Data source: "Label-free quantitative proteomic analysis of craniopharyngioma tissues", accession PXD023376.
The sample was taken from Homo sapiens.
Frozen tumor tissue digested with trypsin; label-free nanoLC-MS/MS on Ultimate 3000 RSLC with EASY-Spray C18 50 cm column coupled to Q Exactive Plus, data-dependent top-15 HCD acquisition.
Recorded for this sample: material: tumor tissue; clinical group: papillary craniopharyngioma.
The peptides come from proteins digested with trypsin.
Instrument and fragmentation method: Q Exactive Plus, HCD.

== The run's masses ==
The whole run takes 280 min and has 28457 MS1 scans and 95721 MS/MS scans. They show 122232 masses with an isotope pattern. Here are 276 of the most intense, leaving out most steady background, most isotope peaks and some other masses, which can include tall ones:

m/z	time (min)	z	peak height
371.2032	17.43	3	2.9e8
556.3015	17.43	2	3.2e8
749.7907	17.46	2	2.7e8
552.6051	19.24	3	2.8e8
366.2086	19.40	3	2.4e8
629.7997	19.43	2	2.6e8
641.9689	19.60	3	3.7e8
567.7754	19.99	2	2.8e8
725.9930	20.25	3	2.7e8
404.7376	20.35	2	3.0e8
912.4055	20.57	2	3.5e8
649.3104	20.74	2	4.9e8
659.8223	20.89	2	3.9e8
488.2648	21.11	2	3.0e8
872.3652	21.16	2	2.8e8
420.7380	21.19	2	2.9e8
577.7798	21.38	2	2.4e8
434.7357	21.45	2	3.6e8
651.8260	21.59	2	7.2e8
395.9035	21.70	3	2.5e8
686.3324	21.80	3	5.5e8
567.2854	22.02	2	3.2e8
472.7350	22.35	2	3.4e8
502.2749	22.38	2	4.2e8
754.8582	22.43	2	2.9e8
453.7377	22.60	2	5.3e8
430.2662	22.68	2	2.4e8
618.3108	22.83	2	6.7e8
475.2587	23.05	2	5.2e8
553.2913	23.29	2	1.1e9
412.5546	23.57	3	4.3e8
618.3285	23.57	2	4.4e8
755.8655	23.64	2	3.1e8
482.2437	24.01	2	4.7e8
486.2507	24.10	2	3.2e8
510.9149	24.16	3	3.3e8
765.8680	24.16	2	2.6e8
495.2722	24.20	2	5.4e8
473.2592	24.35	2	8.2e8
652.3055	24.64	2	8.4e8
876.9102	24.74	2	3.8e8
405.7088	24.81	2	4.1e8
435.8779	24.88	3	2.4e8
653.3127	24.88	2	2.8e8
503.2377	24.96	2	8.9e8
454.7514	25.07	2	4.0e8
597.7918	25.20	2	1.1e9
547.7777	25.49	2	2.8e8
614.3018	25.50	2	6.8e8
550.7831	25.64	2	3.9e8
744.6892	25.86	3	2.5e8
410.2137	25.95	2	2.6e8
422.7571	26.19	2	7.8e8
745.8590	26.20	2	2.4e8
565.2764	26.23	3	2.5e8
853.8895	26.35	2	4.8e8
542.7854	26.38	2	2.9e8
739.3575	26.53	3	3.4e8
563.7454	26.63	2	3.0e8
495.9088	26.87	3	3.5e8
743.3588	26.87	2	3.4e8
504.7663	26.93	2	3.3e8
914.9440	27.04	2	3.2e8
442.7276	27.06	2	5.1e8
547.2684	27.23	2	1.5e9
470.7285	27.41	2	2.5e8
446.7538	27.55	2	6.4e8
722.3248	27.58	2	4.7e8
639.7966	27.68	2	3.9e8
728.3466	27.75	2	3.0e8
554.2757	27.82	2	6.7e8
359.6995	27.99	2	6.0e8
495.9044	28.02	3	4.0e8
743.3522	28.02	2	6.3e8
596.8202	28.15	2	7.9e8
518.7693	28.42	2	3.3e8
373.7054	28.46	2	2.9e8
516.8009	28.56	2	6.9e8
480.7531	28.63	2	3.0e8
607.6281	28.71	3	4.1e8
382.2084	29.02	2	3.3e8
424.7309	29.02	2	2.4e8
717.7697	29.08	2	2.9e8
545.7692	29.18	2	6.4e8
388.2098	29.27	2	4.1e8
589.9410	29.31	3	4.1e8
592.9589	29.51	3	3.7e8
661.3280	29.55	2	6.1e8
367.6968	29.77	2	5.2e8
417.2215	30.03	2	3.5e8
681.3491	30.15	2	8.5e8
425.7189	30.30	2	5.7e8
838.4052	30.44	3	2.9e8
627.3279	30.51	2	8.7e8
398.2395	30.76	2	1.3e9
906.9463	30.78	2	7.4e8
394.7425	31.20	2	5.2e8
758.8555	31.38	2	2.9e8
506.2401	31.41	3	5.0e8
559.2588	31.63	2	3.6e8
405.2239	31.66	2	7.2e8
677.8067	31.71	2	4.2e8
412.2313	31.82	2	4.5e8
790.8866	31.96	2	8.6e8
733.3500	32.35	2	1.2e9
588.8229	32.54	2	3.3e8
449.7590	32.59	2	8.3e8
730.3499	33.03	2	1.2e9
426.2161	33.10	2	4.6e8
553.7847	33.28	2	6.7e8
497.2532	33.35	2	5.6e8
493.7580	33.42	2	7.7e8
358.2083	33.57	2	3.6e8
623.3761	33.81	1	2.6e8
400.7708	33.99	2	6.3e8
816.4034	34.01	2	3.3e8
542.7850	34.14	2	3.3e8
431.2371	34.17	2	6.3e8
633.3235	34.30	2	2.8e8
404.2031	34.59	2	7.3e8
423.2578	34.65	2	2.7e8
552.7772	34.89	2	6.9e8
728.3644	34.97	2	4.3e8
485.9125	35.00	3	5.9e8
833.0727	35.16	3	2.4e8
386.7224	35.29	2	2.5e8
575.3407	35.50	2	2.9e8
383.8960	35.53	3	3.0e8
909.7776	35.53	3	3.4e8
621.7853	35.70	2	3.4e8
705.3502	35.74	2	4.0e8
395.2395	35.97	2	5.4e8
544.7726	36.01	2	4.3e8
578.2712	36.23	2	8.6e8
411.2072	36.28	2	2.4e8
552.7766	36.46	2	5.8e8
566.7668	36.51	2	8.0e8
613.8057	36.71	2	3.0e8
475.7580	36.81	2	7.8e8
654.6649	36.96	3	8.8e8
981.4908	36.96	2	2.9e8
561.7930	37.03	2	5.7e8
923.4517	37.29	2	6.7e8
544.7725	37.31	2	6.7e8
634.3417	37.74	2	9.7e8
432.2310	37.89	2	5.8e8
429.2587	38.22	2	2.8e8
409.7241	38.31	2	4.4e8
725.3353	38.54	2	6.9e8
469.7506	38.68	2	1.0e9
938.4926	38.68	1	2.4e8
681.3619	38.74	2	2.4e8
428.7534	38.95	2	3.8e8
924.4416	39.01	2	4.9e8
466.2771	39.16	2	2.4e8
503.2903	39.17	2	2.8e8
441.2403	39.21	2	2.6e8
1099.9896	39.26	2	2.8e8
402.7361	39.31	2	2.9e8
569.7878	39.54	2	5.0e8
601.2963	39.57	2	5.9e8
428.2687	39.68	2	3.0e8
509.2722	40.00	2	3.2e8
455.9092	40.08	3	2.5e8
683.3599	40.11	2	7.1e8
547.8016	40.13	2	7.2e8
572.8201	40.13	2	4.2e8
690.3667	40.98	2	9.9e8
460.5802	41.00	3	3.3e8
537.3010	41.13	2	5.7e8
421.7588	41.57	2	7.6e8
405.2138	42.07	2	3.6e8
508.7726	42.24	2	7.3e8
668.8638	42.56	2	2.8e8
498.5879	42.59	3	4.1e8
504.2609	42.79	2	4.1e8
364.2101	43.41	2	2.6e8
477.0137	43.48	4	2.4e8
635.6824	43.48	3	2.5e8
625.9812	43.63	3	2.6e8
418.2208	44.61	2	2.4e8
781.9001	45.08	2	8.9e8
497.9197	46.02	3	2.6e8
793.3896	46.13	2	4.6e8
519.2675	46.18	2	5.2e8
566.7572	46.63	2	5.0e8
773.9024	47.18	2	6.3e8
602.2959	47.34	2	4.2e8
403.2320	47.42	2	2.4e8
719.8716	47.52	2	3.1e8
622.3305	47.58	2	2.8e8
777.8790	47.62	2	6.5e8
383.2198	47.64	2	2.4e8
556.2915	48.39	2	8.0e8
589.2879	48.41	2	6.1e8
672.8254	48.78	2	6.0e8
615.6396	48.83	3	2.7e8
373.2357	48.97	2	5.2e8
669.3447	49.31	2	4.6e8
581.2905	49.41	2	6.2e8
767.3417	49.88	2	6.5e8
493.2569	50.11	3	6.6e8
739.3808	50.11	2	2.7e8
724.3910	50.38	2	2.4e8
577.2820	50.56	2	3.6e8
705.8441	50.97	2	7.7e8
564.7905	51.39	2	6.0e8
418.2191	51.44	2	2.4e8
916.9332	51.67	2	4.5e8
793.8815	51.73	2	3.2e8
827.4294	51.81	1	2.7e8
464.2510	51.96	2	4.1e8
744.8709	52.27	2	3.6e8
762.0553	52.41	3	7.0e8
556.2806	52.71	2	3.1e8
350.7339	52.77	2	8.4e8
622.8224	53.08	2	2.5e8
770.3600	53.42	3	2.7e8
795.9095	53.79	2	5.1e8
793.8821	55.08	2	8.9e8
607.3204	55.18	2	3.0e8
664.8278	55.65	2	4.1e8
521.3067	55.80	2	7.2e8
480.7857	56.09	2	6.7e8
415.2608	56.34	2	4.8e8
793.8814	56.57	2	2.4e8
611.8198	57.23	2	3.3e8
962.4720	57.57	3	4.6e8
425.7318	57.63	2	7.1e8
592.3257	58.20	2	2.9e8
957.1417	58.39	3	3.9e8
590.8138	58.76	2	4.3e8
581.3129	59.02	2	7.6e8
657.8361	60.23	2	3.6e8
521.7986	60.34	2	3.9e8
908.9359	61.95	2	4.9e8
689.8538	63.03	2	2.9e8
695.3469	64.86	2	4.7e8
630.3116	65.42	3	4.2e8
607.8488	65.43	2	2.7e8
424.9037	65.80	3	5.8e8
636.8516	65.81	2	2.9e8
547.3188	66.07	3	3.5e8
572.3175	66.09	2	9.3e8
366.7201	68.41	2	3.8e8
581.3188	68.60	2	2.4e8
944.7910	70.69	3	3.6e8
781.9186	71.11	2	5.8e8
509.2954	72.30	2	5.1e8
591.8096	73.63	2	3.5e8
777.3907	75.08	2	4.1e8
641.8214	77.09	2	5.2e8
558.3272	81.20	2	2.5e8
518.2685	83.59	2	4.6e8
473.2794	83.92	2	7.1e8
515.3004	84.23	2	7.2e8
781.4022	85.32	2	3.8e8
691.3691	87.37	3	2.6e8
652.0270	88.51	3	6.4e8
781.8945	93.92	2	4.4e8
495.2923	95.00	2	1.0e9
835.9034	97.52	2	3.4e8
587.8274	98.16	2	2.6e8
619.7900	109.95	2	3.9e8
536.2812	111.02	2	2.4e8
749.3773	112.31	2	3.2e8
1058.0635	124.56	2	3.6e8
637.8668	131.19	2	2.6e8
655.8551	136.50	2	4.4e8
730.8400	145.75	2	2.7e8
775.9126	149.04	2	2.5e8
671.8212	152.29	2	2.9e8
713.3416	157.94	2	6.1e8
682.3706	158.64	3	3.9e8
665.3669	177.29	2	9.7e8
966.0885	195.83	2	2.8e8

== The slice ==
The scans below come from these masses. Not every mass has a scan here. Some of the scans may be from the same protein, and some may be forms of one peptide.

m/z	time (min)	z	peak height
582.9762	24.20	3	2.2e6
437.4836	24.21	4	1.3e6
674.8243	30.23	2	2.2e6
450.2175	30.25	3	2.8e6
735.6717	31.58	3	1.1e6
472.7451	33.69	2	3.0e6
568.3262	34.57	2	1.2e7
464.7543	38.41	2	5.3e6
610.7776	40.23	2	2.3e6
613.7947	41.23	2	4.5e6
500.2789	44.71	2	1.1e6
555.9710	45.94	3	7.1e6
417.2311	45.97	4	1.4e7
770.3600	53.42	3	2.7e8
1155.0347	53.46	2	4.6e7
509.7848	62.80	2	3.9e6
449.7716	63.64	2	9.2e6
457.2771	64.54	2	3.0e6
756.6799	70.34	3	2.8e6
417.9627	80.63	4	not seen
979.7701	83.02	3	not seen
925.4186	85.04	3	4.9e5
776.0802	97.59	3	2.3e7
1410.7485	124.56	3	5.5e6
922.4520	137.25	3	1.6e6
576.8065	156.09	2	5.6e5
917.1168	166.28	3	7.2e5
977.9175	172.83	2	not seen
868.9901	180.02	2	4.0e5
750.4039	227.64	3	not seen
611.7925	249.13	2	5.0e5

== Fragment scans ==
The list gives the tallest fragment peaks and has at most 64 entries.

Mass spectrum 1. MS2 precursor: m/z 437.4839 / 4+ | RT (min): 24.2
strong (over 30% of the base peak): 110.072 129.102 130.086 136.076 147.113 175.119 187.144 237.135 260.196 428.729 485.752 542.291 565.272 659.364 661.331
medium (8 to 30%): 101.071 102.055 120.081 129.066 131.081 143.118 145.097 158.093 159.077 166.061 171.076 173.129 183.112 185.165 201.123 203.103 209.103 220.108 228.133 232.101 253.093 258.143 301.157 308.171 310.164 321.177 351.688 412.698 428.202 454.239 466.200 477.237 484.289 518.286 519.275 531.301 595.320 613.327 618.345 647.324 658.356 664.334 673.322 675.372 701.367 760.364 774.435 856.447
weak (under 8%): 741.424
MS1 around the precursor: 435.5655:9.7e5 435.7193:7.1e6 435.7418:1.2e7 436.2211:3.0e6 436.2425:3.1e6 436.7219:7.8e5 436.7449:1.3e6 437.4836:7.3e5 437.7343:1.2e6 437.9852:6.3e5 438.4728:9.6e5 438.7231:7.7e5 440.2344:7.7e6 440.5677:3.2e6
Candidate peptides:
1) VHAEQVLNDKESHIK (0.99)
Source protein: Isoform 6 of Melanoma inhibitory activity protein 2 (MIA2, Q96PC5-7) (or a close relative)
Annotated peaks: 101.071: Q immonium, 102.055: E immonium, 110.072: H immonium, 129.102: y1-H2O, 130.086: y1-NH3, 147.113: y1, 209.103: int. HA, 228.133: int. QV, 237.135: b2, 258.143: int. KE, 260.196: y2, 308.171: b3, 428.729: y7(2+), 477.237: y8-NH3(2+), 484.289: y4, 485.752: y8(2+), 542.291: y9(2+), 565.272: b5, 595.320: y5-H2O, 613.327: y5, 647.324: b6-NH3, 664.334: b6, 741.424: y6, 856.447: y7

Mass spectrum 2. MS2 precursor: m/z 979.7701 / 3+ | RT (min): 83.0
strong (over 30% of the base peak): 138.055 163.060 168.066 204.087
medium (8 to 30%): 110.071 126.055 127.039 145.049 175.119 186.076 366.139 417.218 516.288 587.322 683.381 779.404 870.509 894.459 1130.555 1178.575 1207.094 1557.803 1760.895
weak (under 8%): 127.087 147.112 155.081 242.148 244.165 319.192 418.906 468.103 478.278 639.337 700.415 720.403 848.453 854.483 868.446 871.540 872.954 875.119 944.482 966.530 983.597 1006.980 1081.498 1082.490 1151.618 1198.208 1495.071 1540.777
Candidate peptides:
1) N(HexNAc2Hex6)MSNQLGLLAVNQR picked at isotope +1 (0.90)
Source protein: Myeloperoxidase (MPO, P05164)
Annotated peaks: 138.055: HexNAc fragment, 168.066: HexNAc-2H2O, 175.119: y1, 186.076: HexNAc-H2O, 204.087: HexNAc, 242.148: int. QL, 366.139: HexHexNAc, 417.218: y3, 516.288: y4, 587.322: y5, 683.381: y6-NH3, 700.415: y6, 779.404: Y0(2+), 870.509: y8, 983.597: y9, 1557.803: Y0, 1760.895: Y1

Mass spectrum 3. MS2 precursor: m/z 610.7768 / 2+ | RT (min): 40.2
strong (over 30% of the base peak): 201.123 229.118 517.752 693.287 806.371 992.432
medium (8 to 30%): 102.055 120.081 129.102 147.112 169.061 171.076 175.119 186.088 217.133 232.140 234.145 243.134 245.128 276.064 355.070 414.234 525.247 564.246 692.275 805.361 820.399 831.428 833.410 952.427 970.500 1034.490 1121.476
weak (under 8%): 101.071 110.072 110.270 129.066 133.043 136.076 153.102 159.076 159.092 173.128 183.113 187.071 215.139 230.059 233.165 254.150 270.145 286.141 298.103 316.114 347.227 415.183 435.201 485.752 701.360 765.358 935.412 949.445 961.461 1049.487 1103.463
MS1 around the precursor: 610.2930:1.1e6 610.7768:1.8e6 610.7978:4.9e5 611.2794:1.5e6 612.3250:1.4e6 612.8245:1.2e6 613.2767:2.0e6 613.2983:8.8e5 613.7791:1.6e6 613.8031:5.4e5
Candidate peptides:
1) VEGELEEMER (0.99)
Source protein: Myosin-10 (MYH10, P35580)
Annotated peaks: 102.055: E immonium, 159.076: int. EG-CO, 169.061: int. EG-H2O, 175.119: y1, 187.071: int. EG, 201.123: a2, 215.139: int. EL-CO, 229.118: b2, 243.134: int. EL, 286.141: b3, 298.103: int. EGE-H2O, 316.114: int. EGE, 415.183: b4, 435.201: y3, 564.246: y4, 693.287: y5, 806.371: y6, 935.412: y7, 992.432: y8, 1103.463: y9-H2O, 1121.476: y9

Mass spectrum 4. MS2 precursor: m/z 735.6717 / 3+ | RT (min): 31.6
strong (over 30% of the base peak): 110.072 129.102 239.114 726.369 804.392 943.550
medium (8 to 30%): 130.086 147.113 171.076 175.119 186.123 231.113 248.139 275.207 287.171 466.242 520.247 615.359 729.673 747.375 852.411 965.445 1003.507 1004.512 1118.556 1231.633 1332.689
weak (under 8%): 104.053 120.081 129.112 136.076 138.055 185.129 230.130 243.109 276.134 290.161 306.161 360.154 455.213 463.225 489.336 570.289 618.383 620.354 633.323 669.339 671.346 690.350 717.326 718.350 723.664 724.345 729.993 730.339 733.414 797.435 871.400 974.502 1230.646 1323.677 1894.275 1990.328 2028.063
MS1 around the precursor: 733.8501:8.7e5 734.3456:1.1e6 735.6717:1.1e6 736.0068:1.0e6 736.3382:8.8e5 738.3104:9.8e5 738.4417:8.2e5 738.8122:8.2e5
Candidate peptides:
1) QFTSSSSMKGSCGIGGGIGGGSSR (0.90)
Source protein: Keratin, type I cytoskeletal 14 (KRT14, P02533) (or a close relative)
Annotated peaks: 104.053: M immonium, 120.081: F immonium, 129.112: R immonium, 175.119: y1, 248.139: a2, 276.134: b2, 360.154: b3-NH3, 463.225: y5, 520.247: y6, 690.350: y8, 729.673: prec-H2O(3+), 729.993: prec-NH3(3+), 747.375: y9, 804.392: y10, 871.400: y20(2+), 965.445: y22(2+), 974.502: y12

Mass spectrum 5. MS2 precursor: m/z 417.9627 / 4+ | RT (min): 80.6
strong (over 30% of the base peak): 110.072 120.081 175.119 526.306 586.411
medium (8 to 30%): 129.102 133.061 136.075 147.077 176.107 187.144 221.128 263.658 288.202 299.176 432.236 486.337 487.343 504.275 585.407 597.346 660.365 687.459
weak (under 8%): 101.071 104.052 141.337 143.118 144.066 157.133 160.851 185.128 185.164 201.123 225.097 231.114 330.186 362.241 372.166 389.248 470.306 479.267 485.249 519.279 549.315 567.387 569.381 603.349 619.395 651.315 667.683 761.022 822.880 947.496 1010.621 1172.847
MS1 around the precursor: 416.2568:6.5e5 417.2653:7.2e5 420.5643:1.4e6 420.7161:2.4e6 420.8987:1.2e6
Candidate peptides:
1) DQMSHLFNVAHTLR (0.99)
Source protein: Multifunctional protein CAD (CAD, P27708)
Annotated peaks: 101.071: Q immonium, 104.052: M immonium, 110.072: H immonium, 120.081: F immonium, 175.119: y1, 176.107: y4(3+), 225.097: int. SH, 263.658: y4(2+), 288.202: y2, 299.176: y5(2+), 389.248: y3, 432.236: y11(3+), 479.267: y8(2+), 485.249: int. SHLF, 526.306: y4, 597.346: y5

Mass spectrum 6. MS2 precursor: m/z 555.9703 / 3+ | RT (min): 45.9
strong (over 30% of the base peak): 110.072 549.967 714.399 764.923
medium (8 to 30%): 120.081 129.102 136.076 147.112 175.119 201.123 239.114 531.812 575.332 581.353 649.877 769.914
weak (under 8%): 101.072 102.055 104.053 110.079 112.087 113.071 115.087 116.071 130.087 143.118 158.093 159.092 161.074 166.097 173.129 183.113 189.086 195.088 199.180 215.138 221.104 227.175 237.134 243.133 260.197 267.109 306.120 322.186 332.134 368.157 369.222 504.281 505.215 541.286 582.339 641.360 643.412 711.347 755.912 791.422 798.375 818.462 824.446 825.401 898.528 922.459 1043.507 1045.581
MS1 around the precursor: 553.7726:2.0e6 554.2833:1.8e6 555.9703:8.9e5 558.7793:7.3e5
Candidate peptides:
1) HTEHVFALRPVGFR (0.99)
Source protein: Integrin beta-5 (ITGB5, P18084)
Annotated peaks: 102.055: E immonium, 110.072: H immonium, 112.087: R-NH3 immonium, 120.081: F immonium, 158.093: y1-NH3, 175.119: y1, 221.104: b2-H2O, 237.134: int. HV, 239.114: b2, 267.109: int. EH, 322.186: y2, 368.157: b3, 505.215: b4, 531.812: y9(2+), 549.967: prec-H2O(3+), 575.332: y5, 581.353: y10(2+), 641.360: y11-NH3(2+), 649.877: y11(2+), 714.399: y12(2+), 755.912: y13-H2O(2+), 764.923: y13(2+), 898.528: y8-NH3

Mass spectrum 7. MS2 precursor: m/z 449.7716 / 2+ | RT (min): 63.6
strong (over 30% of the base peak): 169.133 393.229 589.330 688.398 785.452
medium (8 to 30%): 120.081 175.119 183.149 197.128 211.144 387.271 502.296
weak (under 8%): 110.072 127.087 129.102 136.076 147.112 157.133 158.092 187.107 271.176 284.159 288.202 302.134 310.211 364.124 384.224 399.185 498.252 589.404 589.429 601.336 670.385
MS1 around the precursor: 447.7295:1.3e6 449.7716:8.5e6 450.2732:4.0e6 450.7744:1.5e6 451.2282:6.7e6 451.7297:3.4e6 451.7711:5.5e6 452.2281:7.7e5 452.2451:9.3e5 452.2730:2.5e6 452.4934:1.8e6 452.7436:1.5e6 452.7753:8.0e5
Candidate peptides:
1) LPVSDVLR (0.99)
Source protein: Lysophosphatidylcholine acyltransferase 2 (LPCAT2, Q7L5N7)
Annotated peaks: 158.092: y1-NH3, 169.133: int. PV-CO, 175.119: y1, 183.149: a2, 187.107: int. VS, 197.128: int. PV, 211.144: b2, 271.176: y2-NH3, 284.159: int. PVS, 288.202: y2, 302.134: int. VSD, 310.211: b3, 384.224: y7-H2O(2+), 387.271: y3, 393.229: y7(2+), 399.185: int. PVSD, 498.252: int. PVSDV, 502.296: y4, 589.330: y5, 670.385: y6-H2O, 688.398: y6, 785.452: y7

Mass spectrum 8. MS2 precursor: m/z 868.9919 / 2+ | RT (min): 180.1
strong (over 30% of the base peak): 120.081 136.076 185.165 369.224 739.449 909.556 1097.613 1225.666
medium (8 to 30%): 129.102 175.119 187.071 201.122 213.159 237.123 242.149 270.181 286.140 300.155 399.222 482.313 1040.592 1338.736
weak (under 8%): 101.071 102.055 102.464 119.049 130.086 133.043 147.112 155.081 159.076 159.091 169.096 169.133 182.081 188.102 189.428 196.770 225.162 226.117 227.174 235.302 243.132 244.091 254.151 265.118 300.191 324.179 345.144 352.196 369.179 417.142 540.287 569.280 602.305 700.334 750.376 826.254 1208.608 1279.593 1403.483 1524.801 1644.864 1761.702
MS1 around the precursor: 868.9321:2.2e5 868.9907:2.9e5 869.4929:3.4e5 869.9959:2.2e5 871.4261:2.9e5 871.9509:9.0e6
Candidate peptides:
1) LVGELQGMGLGSLLPPR (0.99)
Source protein: Tumor necrosis factor alpha-induced protein 2 (TNFAIP2, Q03169)
Annotated peaks: 101.071: Q immonium, 102.055: E immonium, 159.076: int. GE-CO, 175.119: y1, 185.165: a2, 187.071: int. GE, 201.122: int. SL, 213.159: b2, 227.174: int. LL, 242.149: int. LQ, 243.132: int. EL, 270.181: b3, 286.140: int. VGE, 300.155: int. GEL, 352.196: y3-NH3, 369.224: y3, 399.222: b4, 482.313: y4, 739.449: y7, 909.556: y9, 1040.592: y10, 1097.613: y11, 1225.666: y12, 1338.736: y13, 1524.801: y15

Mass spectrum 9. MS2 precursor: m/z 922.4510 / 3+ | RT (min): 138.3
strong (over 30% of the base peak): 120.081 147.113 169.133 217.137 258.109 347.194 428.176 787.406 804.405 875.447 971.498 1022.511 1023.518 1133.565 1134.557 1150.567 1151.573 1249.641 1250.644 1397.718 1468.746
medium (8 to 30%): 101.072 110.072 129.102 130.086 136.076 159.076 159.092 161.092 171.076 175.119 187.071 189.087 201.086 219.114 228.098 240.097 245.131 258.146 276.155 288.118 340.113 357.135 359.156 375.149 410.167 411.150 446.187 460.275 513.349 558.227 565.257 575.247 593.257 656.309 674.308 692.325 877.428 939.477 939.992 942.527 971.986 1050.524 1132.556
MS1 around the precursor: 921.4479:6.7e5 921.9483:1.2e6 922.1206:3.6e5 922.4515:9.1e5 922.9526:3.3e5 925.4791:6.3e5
Candidate peptides:
1) LMEQYGTPNN(deam)IDIWM(ox)GGVSEPLKR (0.45)
2) LMEQYGTPN(deam)NIDIWM(ox)GGVSEPLKR (0.25)
3) LMEQYGTPNNIDIWM(ox)GGVSEPLKR picked at isotope +1 (0.10)
4) something else (0.20)
Source protein: Myeloperoxidase (MPO, P05164), if the peptide is right
Annotated peaks (best match): 101.072: Q immonium, 136.076: Y immonium, 159.092: W immonium, 175.119: y1, 217.137: a2, 245.131: b2, 513.349: y4, 939.992: y17-CH4SO(2+), 942.527: y9, 971.986: y17(2+), 1022.511: y18(2+), 1132.556: y20(2+)

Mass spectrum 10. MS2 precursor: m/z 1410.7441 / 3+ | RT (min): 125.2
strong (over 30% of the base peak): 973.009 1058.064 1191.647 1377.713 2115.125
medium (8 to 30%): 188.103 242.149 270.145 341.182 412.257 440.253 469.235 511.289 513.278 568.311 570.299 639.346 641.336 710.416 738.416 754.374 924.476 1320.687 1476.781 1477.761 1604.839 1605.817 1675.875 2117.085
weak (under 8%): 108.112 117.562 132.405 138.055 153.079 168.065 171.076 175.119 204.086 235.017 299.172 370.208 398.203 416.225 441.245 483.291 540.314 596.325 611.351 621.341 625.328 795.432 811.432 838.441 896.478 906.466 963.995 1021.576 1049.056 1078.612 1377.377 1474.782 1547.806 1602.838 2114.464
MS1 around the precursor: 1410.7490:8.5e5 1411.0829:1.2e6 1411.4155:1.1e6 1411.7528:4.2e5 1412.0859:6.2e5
Candidate peptides: no reliable match

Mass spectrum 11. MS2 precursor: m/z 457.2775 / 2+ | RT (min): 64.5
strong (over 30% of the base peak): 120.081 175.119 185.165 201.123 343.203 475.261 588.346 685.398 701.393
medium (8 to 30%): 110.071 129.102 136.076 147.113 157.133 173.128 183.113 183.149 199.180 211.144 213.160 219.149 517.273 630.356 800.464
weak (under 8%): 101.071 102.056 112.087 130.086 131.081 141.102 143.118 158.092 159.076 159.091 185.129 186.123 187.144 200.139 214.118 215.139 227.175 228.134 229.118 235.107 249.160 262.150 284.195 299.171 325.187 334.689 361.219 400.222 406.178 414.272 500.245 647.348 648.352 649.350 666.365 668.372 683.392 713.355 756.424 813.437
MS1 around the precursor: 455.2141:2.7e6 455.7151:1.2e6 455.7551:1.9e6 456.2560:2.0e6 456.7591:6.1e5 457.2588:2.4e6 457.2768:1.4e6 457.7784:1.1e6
Candidate peptides:
1) LVALNLDR (0.99)
Source protein: Small ribosomal subunit protein bS16m (MRPS16, Q9Y3D3)
Annotated peaks: 112.087: R-NH3 immonium, 158.092: y1-NH3, 175.119: y1, 185.165: a2, 213.160: b2, 284.195: b3, 299.171: int. ALN, 500.245: y4-NH3, 517.273: y4, 630.356: y5, 701.393: y6, 800.464: y7

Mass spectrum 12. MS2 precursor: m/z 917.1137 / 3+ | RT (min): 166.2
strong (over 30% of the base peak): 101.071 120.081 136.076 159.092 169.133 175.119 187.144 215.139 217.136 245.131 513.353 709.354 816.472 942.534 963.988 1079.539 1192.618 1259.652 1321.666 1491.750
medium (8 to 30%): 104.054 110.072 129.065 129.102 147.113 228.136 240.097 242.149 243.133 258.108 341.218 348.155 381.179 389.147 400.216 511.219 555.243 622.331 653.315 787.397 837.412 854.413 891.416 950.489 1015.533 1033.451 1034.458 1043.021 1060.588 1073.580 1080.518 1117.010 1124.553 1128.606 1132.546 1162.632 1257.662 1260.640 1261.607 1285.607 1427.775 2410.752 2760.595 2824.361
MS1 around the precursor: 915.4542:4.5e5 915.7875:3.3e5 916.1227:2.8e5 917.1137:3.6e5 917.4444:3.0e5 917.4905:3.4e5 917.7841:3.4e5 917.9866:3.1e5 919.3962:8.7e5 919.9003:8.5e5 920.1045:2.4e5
Candidate peptides:
1) LMEQYGTPNN(deam)IDIWMGGVSEPLKR (0.60)
2) LMEQYGTPN(deam)NIDIWMGGVSEPLKR (0.25)
3) something else (0.15)
Localization is not certain.
Source protein: Myeloperoxidase (MPO, P05164)
Annotated peaks (best match): 101.071: Q immonium, 104.054: M immonium, 136.076: Y immonium, 159.092: W immonium, 175.119: y1, 217.136: a2, 245.131: b2, 389.147: int. MEQ, 513.353: y4, 555.243: int. PNN(deam)ID, 942.534: y9, 963.988: y17(2+), 1034.458: b9, 1043.021: y19(2+), 1073.580: y10, 1124.553: y20(2+), 1259.652: y11

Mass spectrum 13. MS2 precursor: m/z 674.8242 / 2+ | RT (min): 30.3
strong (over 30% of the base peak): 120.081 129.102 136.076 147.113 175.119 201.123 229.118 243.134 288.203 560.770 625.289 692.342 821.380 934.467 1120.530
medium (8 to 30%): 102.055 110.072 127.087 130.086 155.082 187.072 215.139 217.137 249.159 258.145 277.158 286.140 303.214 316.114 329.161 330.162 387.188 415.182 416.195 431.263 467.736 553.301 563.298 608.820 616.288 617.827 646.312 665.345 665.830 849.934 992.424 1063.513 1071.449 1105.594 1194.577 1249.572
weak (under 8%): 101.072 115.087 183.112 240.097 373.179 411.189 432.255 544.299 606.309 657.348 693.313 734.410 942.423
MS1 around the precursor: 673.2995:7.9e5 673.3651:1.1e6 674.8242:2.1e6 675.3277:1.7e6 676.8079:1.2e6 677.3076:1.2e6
Relative to scan 3, the neutral mass is about 128.09 Da heavier. Shared peaks include scan 3's b2, b3 and b4. Moved by the same mass: that scan's y1 to 303.214 (y2 here), y3 to 563.298 (y4 here), y4 to 692.342 (y5 here), y5 to 821.380 (y6 here), y6 to 934.467 (y7 here).
Candidate peptides:
1) VEGELEEMERK (0.99)
Source protein: Myosin-10 (MYH10, P35580)
Annotated peaks: 102.055: E immonium, 129.102: y1-H2O, 130.086: y1-NH3, 147.113: y1, 187.072: int. EG, 201.123: a2, 215.139: int. EL-CO, 229.118: b2, 243.134: int. EL, 258.145: a3, 286.140: b3, 303.214: y2, 316.114: int. EGE, 387.188: a4, 415.182: b4, 432.255: y3, 467.736: y7(2+), 560.770: y9(2+), 563.298: y4, 616.288: y10-H2O(2+), 625.289: y10(2+), 692.342: y5, 821.380: y6, 934.467: y7, 1063.513: y8, 1120.530: y9, 1249.572: y10

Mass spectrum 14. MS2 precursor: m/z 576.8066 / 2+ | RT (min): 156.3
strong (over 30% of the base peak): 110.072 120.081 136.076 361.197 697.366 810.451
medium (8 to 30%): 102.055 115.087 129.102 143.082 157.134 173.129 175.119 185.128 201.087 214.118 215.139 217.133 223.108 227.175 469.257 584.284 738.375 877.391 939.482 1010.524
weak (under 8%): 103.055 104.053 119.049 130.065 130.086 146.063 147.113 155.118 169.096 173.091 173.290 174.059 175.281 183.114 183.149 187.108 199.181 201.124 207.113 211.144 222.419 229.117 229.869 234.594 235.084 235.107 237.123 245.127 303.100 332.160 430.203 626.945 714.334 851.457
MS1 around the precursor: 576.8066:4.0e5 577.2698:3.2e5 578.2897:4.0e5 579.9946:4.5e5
Candidate peptides:
1) AAAELIDFFR (0.99)
Source protein: Delta-1-pyrroline-5-carboxylate dehydrogenase, mitochondrial (ALDH4A1, P30038)
Annotated peaks: 102.055: E immonium, 115.087: a2, 120.081: F immonium, 143.082: b2, 175.119: y1, 214.118: b3, 469.257: y3, 584.284: y4, 697.366: y5, 810.451: y6, 939.482: y7, 1010.524: y8

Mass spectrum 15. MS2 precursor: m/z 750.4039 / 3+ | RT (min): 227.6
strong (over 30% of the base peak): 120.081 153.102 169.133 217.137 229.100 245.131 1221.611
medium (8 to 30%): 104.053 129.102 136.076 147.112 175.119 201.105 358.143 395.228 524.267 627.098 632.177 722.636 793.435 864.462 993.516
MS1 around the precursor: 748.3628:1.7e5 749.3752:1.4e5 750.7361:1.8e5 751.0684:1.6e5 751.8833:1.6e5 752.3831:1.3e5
Candidate peptides:
1) LMISAGQLTLPMEAGLVEFTK (0.90)
Source protein: Lysophosphatidylcholine acyltransferase 2 (LPCAT2, Q7L5N7)
Annotated peaks: 104.053: M immonium, 120.081: F immonium, 129.102: y1-H2O, 147.112: y1, 201.105: int. PM-CO, 217.137: a2, 229.100: int. PM, 245.131: b2, 358.143: int. PME, 395.228: y3, 524.267: y4, 793.435: y7, 864.462: y8, 993.516: y9, 1221.611: y11

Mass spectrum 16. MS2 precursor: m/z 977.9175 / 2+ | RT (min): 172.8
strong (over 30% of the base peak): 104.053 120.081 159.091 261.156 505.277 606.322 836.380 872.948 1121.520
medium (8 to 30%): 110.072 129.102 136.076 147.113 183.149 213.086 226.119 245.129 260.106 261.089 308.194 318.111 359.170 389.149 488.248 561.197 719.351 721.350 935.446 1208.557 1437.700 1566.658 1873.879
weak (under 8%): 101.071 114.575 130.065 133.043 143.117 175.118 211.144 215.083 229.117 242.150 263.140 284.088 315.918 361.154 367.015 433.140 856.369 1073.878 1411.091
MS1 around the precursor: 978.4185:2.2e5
Candidate peptides:
1) AGMEGDWSWVDDTPFNK (0.99)
Source protein: C-type lectin domain family 4 member K (CD207, Q9UJ71)
Annotated peaks: 101.071: a2, 104.053: M immonium, 120.081: F immonium, 129.102: y1-H2O, 147.113: y1, 159.091: W immonium, 245.129: int. PF, 260.106: b3, 261.089: int. ME, 261.156: y2, 318.111: int. GME, 359.170: int. PFN, 361.154: a4, 389.149: b4, 433.140: int. MEGD, 488.248: y4-NH3, 505.277: y4, 561.197: b6, 606.322: y5, 721.350: y6, 836.380: y7, 935.446: y8, 1121.520: y9, 1208.557: y10

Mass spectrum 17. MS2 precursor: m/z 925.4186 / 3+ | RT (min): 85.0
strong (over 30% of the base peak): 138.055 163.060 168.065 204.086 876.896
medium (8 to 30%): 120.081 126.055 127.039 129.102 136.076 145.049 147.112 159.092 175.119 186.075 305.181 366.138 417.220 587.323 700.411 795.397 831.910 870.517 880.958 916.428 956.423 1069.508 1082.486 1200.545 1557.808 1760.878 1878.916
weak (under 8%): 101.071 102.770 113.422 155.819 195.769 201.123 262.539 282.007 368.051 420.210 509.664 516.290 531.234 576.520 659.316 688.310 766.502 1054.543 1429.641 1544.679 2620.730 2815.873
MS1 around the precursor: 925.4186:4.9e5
Candidate peptides:
1) N(HexNAc2Hex5)MSNQLGLLAVNQR (0.90)
Source protein: Myeloperoxidase (MPO, P05164)
Annotated peaks: 101.071: Q immonium, 138.055: HexNAc fragment, 168.065: HexNAc-2H2O, 175.119: y1, 186.075: HexNAc-H2O, 204.086: HexNAc, 366.138: HexHexNAc, 417.220: y3, 516.290: y4, 587.323: y5, 688.310: b6, 700.411: y6, 870.517: y8, 880.958: Y1(2+), 1557.808: Y0

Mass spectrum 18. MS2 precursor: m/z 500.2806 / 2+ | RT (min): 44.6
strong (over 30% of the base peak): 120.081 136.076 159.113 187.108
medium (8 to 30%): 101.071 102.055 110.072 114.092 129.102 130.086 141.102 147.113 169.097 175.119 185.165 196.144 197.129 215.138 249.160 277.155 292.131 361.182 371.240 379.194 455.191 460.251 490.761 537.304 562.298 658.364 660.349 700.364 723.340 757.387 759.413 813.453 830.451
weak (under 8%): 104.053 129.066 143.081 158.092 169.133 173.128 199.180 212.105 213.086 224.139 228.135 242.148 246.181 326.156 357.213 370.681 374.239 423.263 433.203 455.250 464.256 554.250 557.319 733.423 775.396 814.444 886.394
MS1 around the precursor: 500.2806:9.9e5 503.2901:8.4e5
Candidate peptides:
1) SVIYYQVK (0.99)
Source protein: Dedicator of cytokinesis protein 1 (DOCK1, Q14185)
Annotated peaks: 101.071: Q immonium, 129.102: y1-H2O, 130.086: y1-NH3, 136.076: Y immonium, 147.113: y1, 159.113: a2, 169.097: b2-H2O, 187.108: b2, 246.181: y2, 357.213: y3-NH3, 374.239: y3, 455.191: int. YYQ, 537.304: y4, 700.364: y5, 813.453: y6

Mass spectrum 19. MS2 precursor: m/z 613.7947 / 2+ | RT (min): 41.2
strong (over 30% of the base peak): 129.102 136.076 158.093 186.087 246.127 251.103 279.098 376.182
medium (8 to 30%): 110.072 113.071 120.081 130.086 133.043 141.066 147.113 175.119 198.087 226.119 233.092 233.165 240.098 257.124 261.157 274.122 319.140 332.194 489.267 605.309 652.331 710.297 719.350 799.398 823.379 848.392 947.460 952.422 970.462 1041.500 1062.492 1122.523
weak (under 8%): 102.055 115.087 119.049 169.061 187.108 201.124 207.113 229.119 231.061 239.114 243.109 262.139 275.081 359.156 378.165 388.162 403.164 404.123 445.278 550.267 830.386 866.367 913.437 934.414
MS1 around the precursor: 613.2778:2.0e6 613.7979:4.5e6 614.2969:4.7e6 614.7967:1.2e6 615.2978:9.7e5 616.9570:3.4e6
Candidate peptides:
1) NAAGNFYINDK (0.99)
Source protein: Delta-1-pyrroline-5-carboxylate dehydrogenase, mitochondrial (ALDH4A1, P30038)
Annotated peaks: 120.081: F immonium, 129.102: y1-H2O, 130.086: y1-NH3, 136.076: Y immonium, 147.113: y1, 158.093: a2, 169.061: b2-NH3, 186.087: b2, 239.114: b3-H2O, 240.098: b3-NH3, 243.109: int. AGN, 257.124: b3, 262.139: y2, 319.140: int. GNF, 359.156: y3-NH3, 376.182: y3, 489.267: y4, 652.331: y5, 799.398: y6, 913.437: y7, 970.462: y8, 1041.500: y9

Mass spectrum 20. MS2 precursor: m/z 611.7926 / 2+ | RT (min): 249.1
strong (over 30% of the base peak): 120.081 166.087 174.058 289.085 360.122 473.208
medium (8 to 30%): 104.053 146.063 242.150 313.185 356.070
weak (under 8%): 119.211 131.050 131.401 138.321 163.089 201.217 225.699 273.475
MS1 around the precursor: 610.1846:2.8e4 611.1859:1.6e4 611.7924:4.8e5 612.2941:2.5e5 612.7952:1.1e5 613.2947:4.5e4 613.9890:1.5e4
Candidate peptides: no confident match

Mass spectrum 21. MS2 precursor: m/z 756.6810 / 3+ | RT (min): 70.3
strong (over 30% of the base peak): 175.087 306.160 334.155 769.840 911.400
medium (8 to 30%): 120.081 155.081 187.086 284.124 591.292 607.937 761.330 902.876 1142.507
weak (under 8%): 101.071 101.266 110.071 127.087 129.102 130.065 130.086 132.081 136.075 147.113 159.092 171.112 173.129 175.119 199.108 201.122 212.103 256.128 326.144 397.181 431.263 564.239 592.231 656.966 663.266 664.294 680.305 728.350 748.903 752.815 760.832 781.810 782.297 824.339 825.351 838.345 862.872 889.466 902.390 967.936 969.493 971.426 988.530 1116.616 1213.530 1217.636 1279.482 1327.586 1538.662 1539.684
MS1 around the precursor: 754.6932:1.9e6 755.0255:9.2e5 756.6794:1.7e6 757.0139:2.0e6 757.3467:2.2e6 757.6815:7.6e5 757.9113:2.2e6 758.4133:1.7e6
Candidate peptides:
1) FWIPGEPNNAGNNEHC(cam)GNIK (0.99)
Source protein: C-type lectin domain family 4 member K (CD207, Q9UJ71)
Annotated peaks: 110.071: H immonium, 120.081: F immonium, 127.087: int. PG-CO, 129.102: y1-H2O, 130.086: y1-NH3, 147.113: y1, 155.081: int. PG, 159.092: W immonium, 212.103: int. PN, 284.124: int. PGE, 306.160: a2, 326.144: int. PNN, 334.155: b2, 397.181: int. PNNA, 431.263: y4, 591.292: y5, 607.937: y17(3+), 664.294: y12(2+), 728.350: y6, 760.832: y14-H2O(2+), 761.330: y14-NH3(2+), 769.840: y14(2+), 825.351: y15-H2O(2+), 862.872: y16(2+), 902.390: y17-H2O(2+), 902.876: y17-NH3(2+), 911.400: y17(2+), 967.936: y18(2+), 971.426: y8, 1142.507: y10, 1213.530: y11, 1327.586: y12, 1538.662: y14

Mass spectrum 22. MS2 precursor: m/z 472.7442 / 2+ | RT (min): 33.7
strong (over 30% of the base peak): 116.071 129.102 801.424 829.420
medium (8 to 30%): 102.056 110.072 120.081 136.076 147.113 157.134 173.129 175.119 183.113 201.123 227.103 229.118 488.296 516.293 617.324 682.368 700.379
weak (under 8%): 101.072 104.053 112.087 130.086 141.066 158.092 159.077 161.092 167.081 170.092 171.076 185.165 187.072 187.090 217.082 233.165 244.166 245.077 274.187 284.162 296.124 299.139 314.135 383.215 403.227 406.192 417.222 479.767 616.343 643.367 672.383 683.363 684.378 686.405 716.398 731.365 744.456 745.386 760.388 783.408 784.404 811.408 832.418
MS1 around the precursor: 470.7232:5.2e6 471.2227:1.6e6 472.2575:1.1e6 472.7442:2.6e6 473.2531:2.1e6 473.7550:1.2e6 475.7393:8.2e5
Candidate peptides:
1) RPYVPSEP (0.95)
Source protein: C-type lectin domain family 4 member K (CD207, Q9UJ71)
Annotated peaks: 102.056: E immonium, 112.087: R-NH3 immonium, 116.071: y1, 136.076: Y immonium, 227.103: y2-H2O, 284.162: int. VPS, 314.135: y3-H2O, 417.222: b3, 488.296: a4, 516.293: b4, 672.383: a6, 682.368: b6-H2O, 700.379: b6, 801.424: a7, 811.408: b7-H2O, 829.420: b7

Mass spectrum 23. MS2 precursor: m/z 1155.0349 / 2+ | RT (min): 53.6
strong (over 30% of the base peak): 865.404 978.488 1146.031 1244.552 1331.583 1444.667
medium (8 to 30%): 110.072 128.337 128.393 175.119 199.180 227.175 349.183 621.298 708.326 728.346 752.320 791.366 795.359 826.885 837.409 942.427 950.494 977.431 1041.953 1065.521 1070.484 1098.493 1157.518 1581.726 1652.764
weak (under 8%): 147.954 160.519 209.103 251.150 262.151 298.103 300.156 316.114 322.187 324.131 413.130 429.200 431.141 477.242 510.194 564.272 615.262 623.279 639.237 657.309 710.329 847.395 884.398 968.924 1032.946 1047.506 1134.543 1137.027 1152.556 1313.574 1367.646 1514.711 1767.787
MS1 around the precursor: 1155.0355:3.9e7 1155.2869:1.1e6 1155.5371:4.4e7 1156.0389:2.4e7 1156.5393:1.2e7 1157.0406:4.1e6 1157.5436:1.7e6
Candidate peptides:
1) LLEGEDAHLSSSQFSSGSQSSR (0.99)
Source protein: Keratin, type I cytoskeletal 14 (KRT14, P02533) (or a close relative)
Annotated peaks: 110.072: H immonium, 175.119: y1, 199.180: a2, 209.103: int. AH, 227.175: b2, 251.150: int. HL, 262.151: y2, 298.103: int. EGE-H2O, 300.156: int. LEG, 316.114: int. EGE, 322.187: int. AHL, 324.131: int. DAH, 349.183: y3, 429.200: int. LEGE, 431.141: int. EGED, 477.242: y4, 564.272: y5, 621.298: y6, 657.309: b6, 708.326: y7, 710.329: b7-H2O, 728.346: b7, 791.366: y15(2+), 795.359: y8, 826.885: y16(2+), 837.409: a8, 847.395: b8-H2O, 865.404: b8, 884.398: y17(2+), 942.427: y9, 950.494: a9, 968.924: y19-NH3(2+), 977.431: y19(2+), 978.488: b9, 1032.946: y20-H2O(2+), 1041.953: y20(2+), 1047.506: b10-H2O, 1065.521: b10, 1070.484: y10, 1098.493: y21(2+), 1134.543: b11-H2O, 1146.031: prec-H2O(2+), 1152.556: b11, 1157.518: y11, 1244.552: y12, 1313.574: y13-H2O, 1331.583: y13, 1367.646: b13, 1444.667: y14, 1514.711: b14, 1581.726: y15, 1652.764: y16, 1767.787: y17

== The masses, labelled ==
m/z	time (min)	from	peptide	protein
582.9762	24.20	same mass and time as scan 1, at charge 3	VHAEQVLNDKESHIK	MIA2 (or a close relative)
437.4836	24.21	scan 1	VHAEQVLNDKESHIK	MIA2 (or a close relative)
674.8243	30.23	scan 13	VEGELEEMERK	MYH10
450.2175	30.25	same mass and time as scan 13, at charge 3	VEGELEEMERK	MYH10
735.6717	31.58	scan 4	QFTSSSSMKGSCGIGGGIGGGSSR	KRT14 (or a close relative)
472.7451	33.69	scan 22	RPYVPSEP	CD207
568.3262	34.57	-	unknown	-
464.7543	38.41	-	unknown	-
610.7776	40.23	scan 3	VEGELEEMER	MYH10
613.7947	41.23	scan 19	NAAGNFYINDK	ALDH4A1
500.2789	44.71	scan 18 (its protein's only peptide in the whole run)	SVIYYQVK	DOCK1 (rests on one peptide)
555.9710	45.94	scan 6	HTEHVFALRPVGFR	ITGB5
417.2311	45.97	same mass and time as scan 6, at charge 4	HTEHVFALRPVGFR	ITGB5
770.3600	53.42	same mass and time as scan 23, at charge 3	LLEGEDAHLSSSQFSSGSQSSR	KRT14 (or a close relative)
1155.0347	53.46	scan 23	LLEGEDAHLSSSQFSSGSQSSR	KRT14 (or a close relative)
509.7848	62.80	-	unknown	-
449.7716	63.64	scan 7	LPVSDVLR	LPCAT2
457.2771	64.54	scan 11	LVALNLDR	MRPS16
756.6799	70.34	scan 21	FWIPGEPNNAGNNEHC(cam)GNIK	CD207
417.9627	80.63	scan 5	DQMSHLFNVAHTLR	CAD
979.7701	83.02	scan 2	N(HexNAc2Hex6)MSNQLGLLAVNQR picked at isotope +1	MPO
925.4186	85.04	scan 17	N(HexNAc2Hex5)MSNQLGLLAVNQR	MPO
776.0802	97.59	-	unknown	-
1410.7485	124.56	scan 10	unknown	-
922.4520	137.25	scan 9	LMEQYGTPNN(deam)IDIWM(ox)GGVSEPLKR (only a guess)	MPO, if the peptide is right
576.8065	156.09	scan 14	AAAELIDFFR	ALDH4A1
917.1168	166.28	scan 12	LMEQYGTPNN(deam)IDIWMGGVSEPLKR (site uncertain)	MPO
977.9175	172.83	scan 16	AGMEGDWSWVDDTPFNK	CD207
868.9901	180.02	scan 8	LVGELQGMGLGSLLPPR	TNFAIP2
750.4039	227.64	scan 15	LMISAGQLTLPMEAGLVEFTK	LPCAT2
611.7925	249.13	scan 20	unknown	-

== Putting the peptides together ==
- Scans 2, 12 and 17: 2 peptides of Myeloperoxidase (MPO, P05164). These scans cover residues 355-368 and 630-653 of its 745 residues. Scan 9 may belong here too.
- Scans 3 and 13: 2 peptides of Myosin-10 (MYH10, P35580). These scans cover residues 871-881 of its 1976 residues.
- Scans 4 and 23: 2 peptides of Keratin, type I cytoskeletal 14 (KRT14, P02533). These scans cover residues 7-30 and 418-439 of its 472 residues. 1 of the peptides could also come from a close relative.
- Scans 7 and 15: 2 peptides of Lysophosphatidylcholine acyltransferase 2 (LPCAT2, Q7L5N7). These scans cover residues 328-348 and 390-397 of its 544 residues.
- Scans 14 and 19: 2 peptides of Delta-1-pyrroline-5-carboxylate dehydrogenase, mitochondrial (ALDH4A1, P30038). These scans cover residues 162-171 and 499-509 of its 563 residues.
- Scans 16, 21 and 22: 3 peptides of C-type lectin domain family 4 member K (CD207, Q9UJ71). These scans cover residues 258-274, 280-299 and 321-328 of its 328 residues.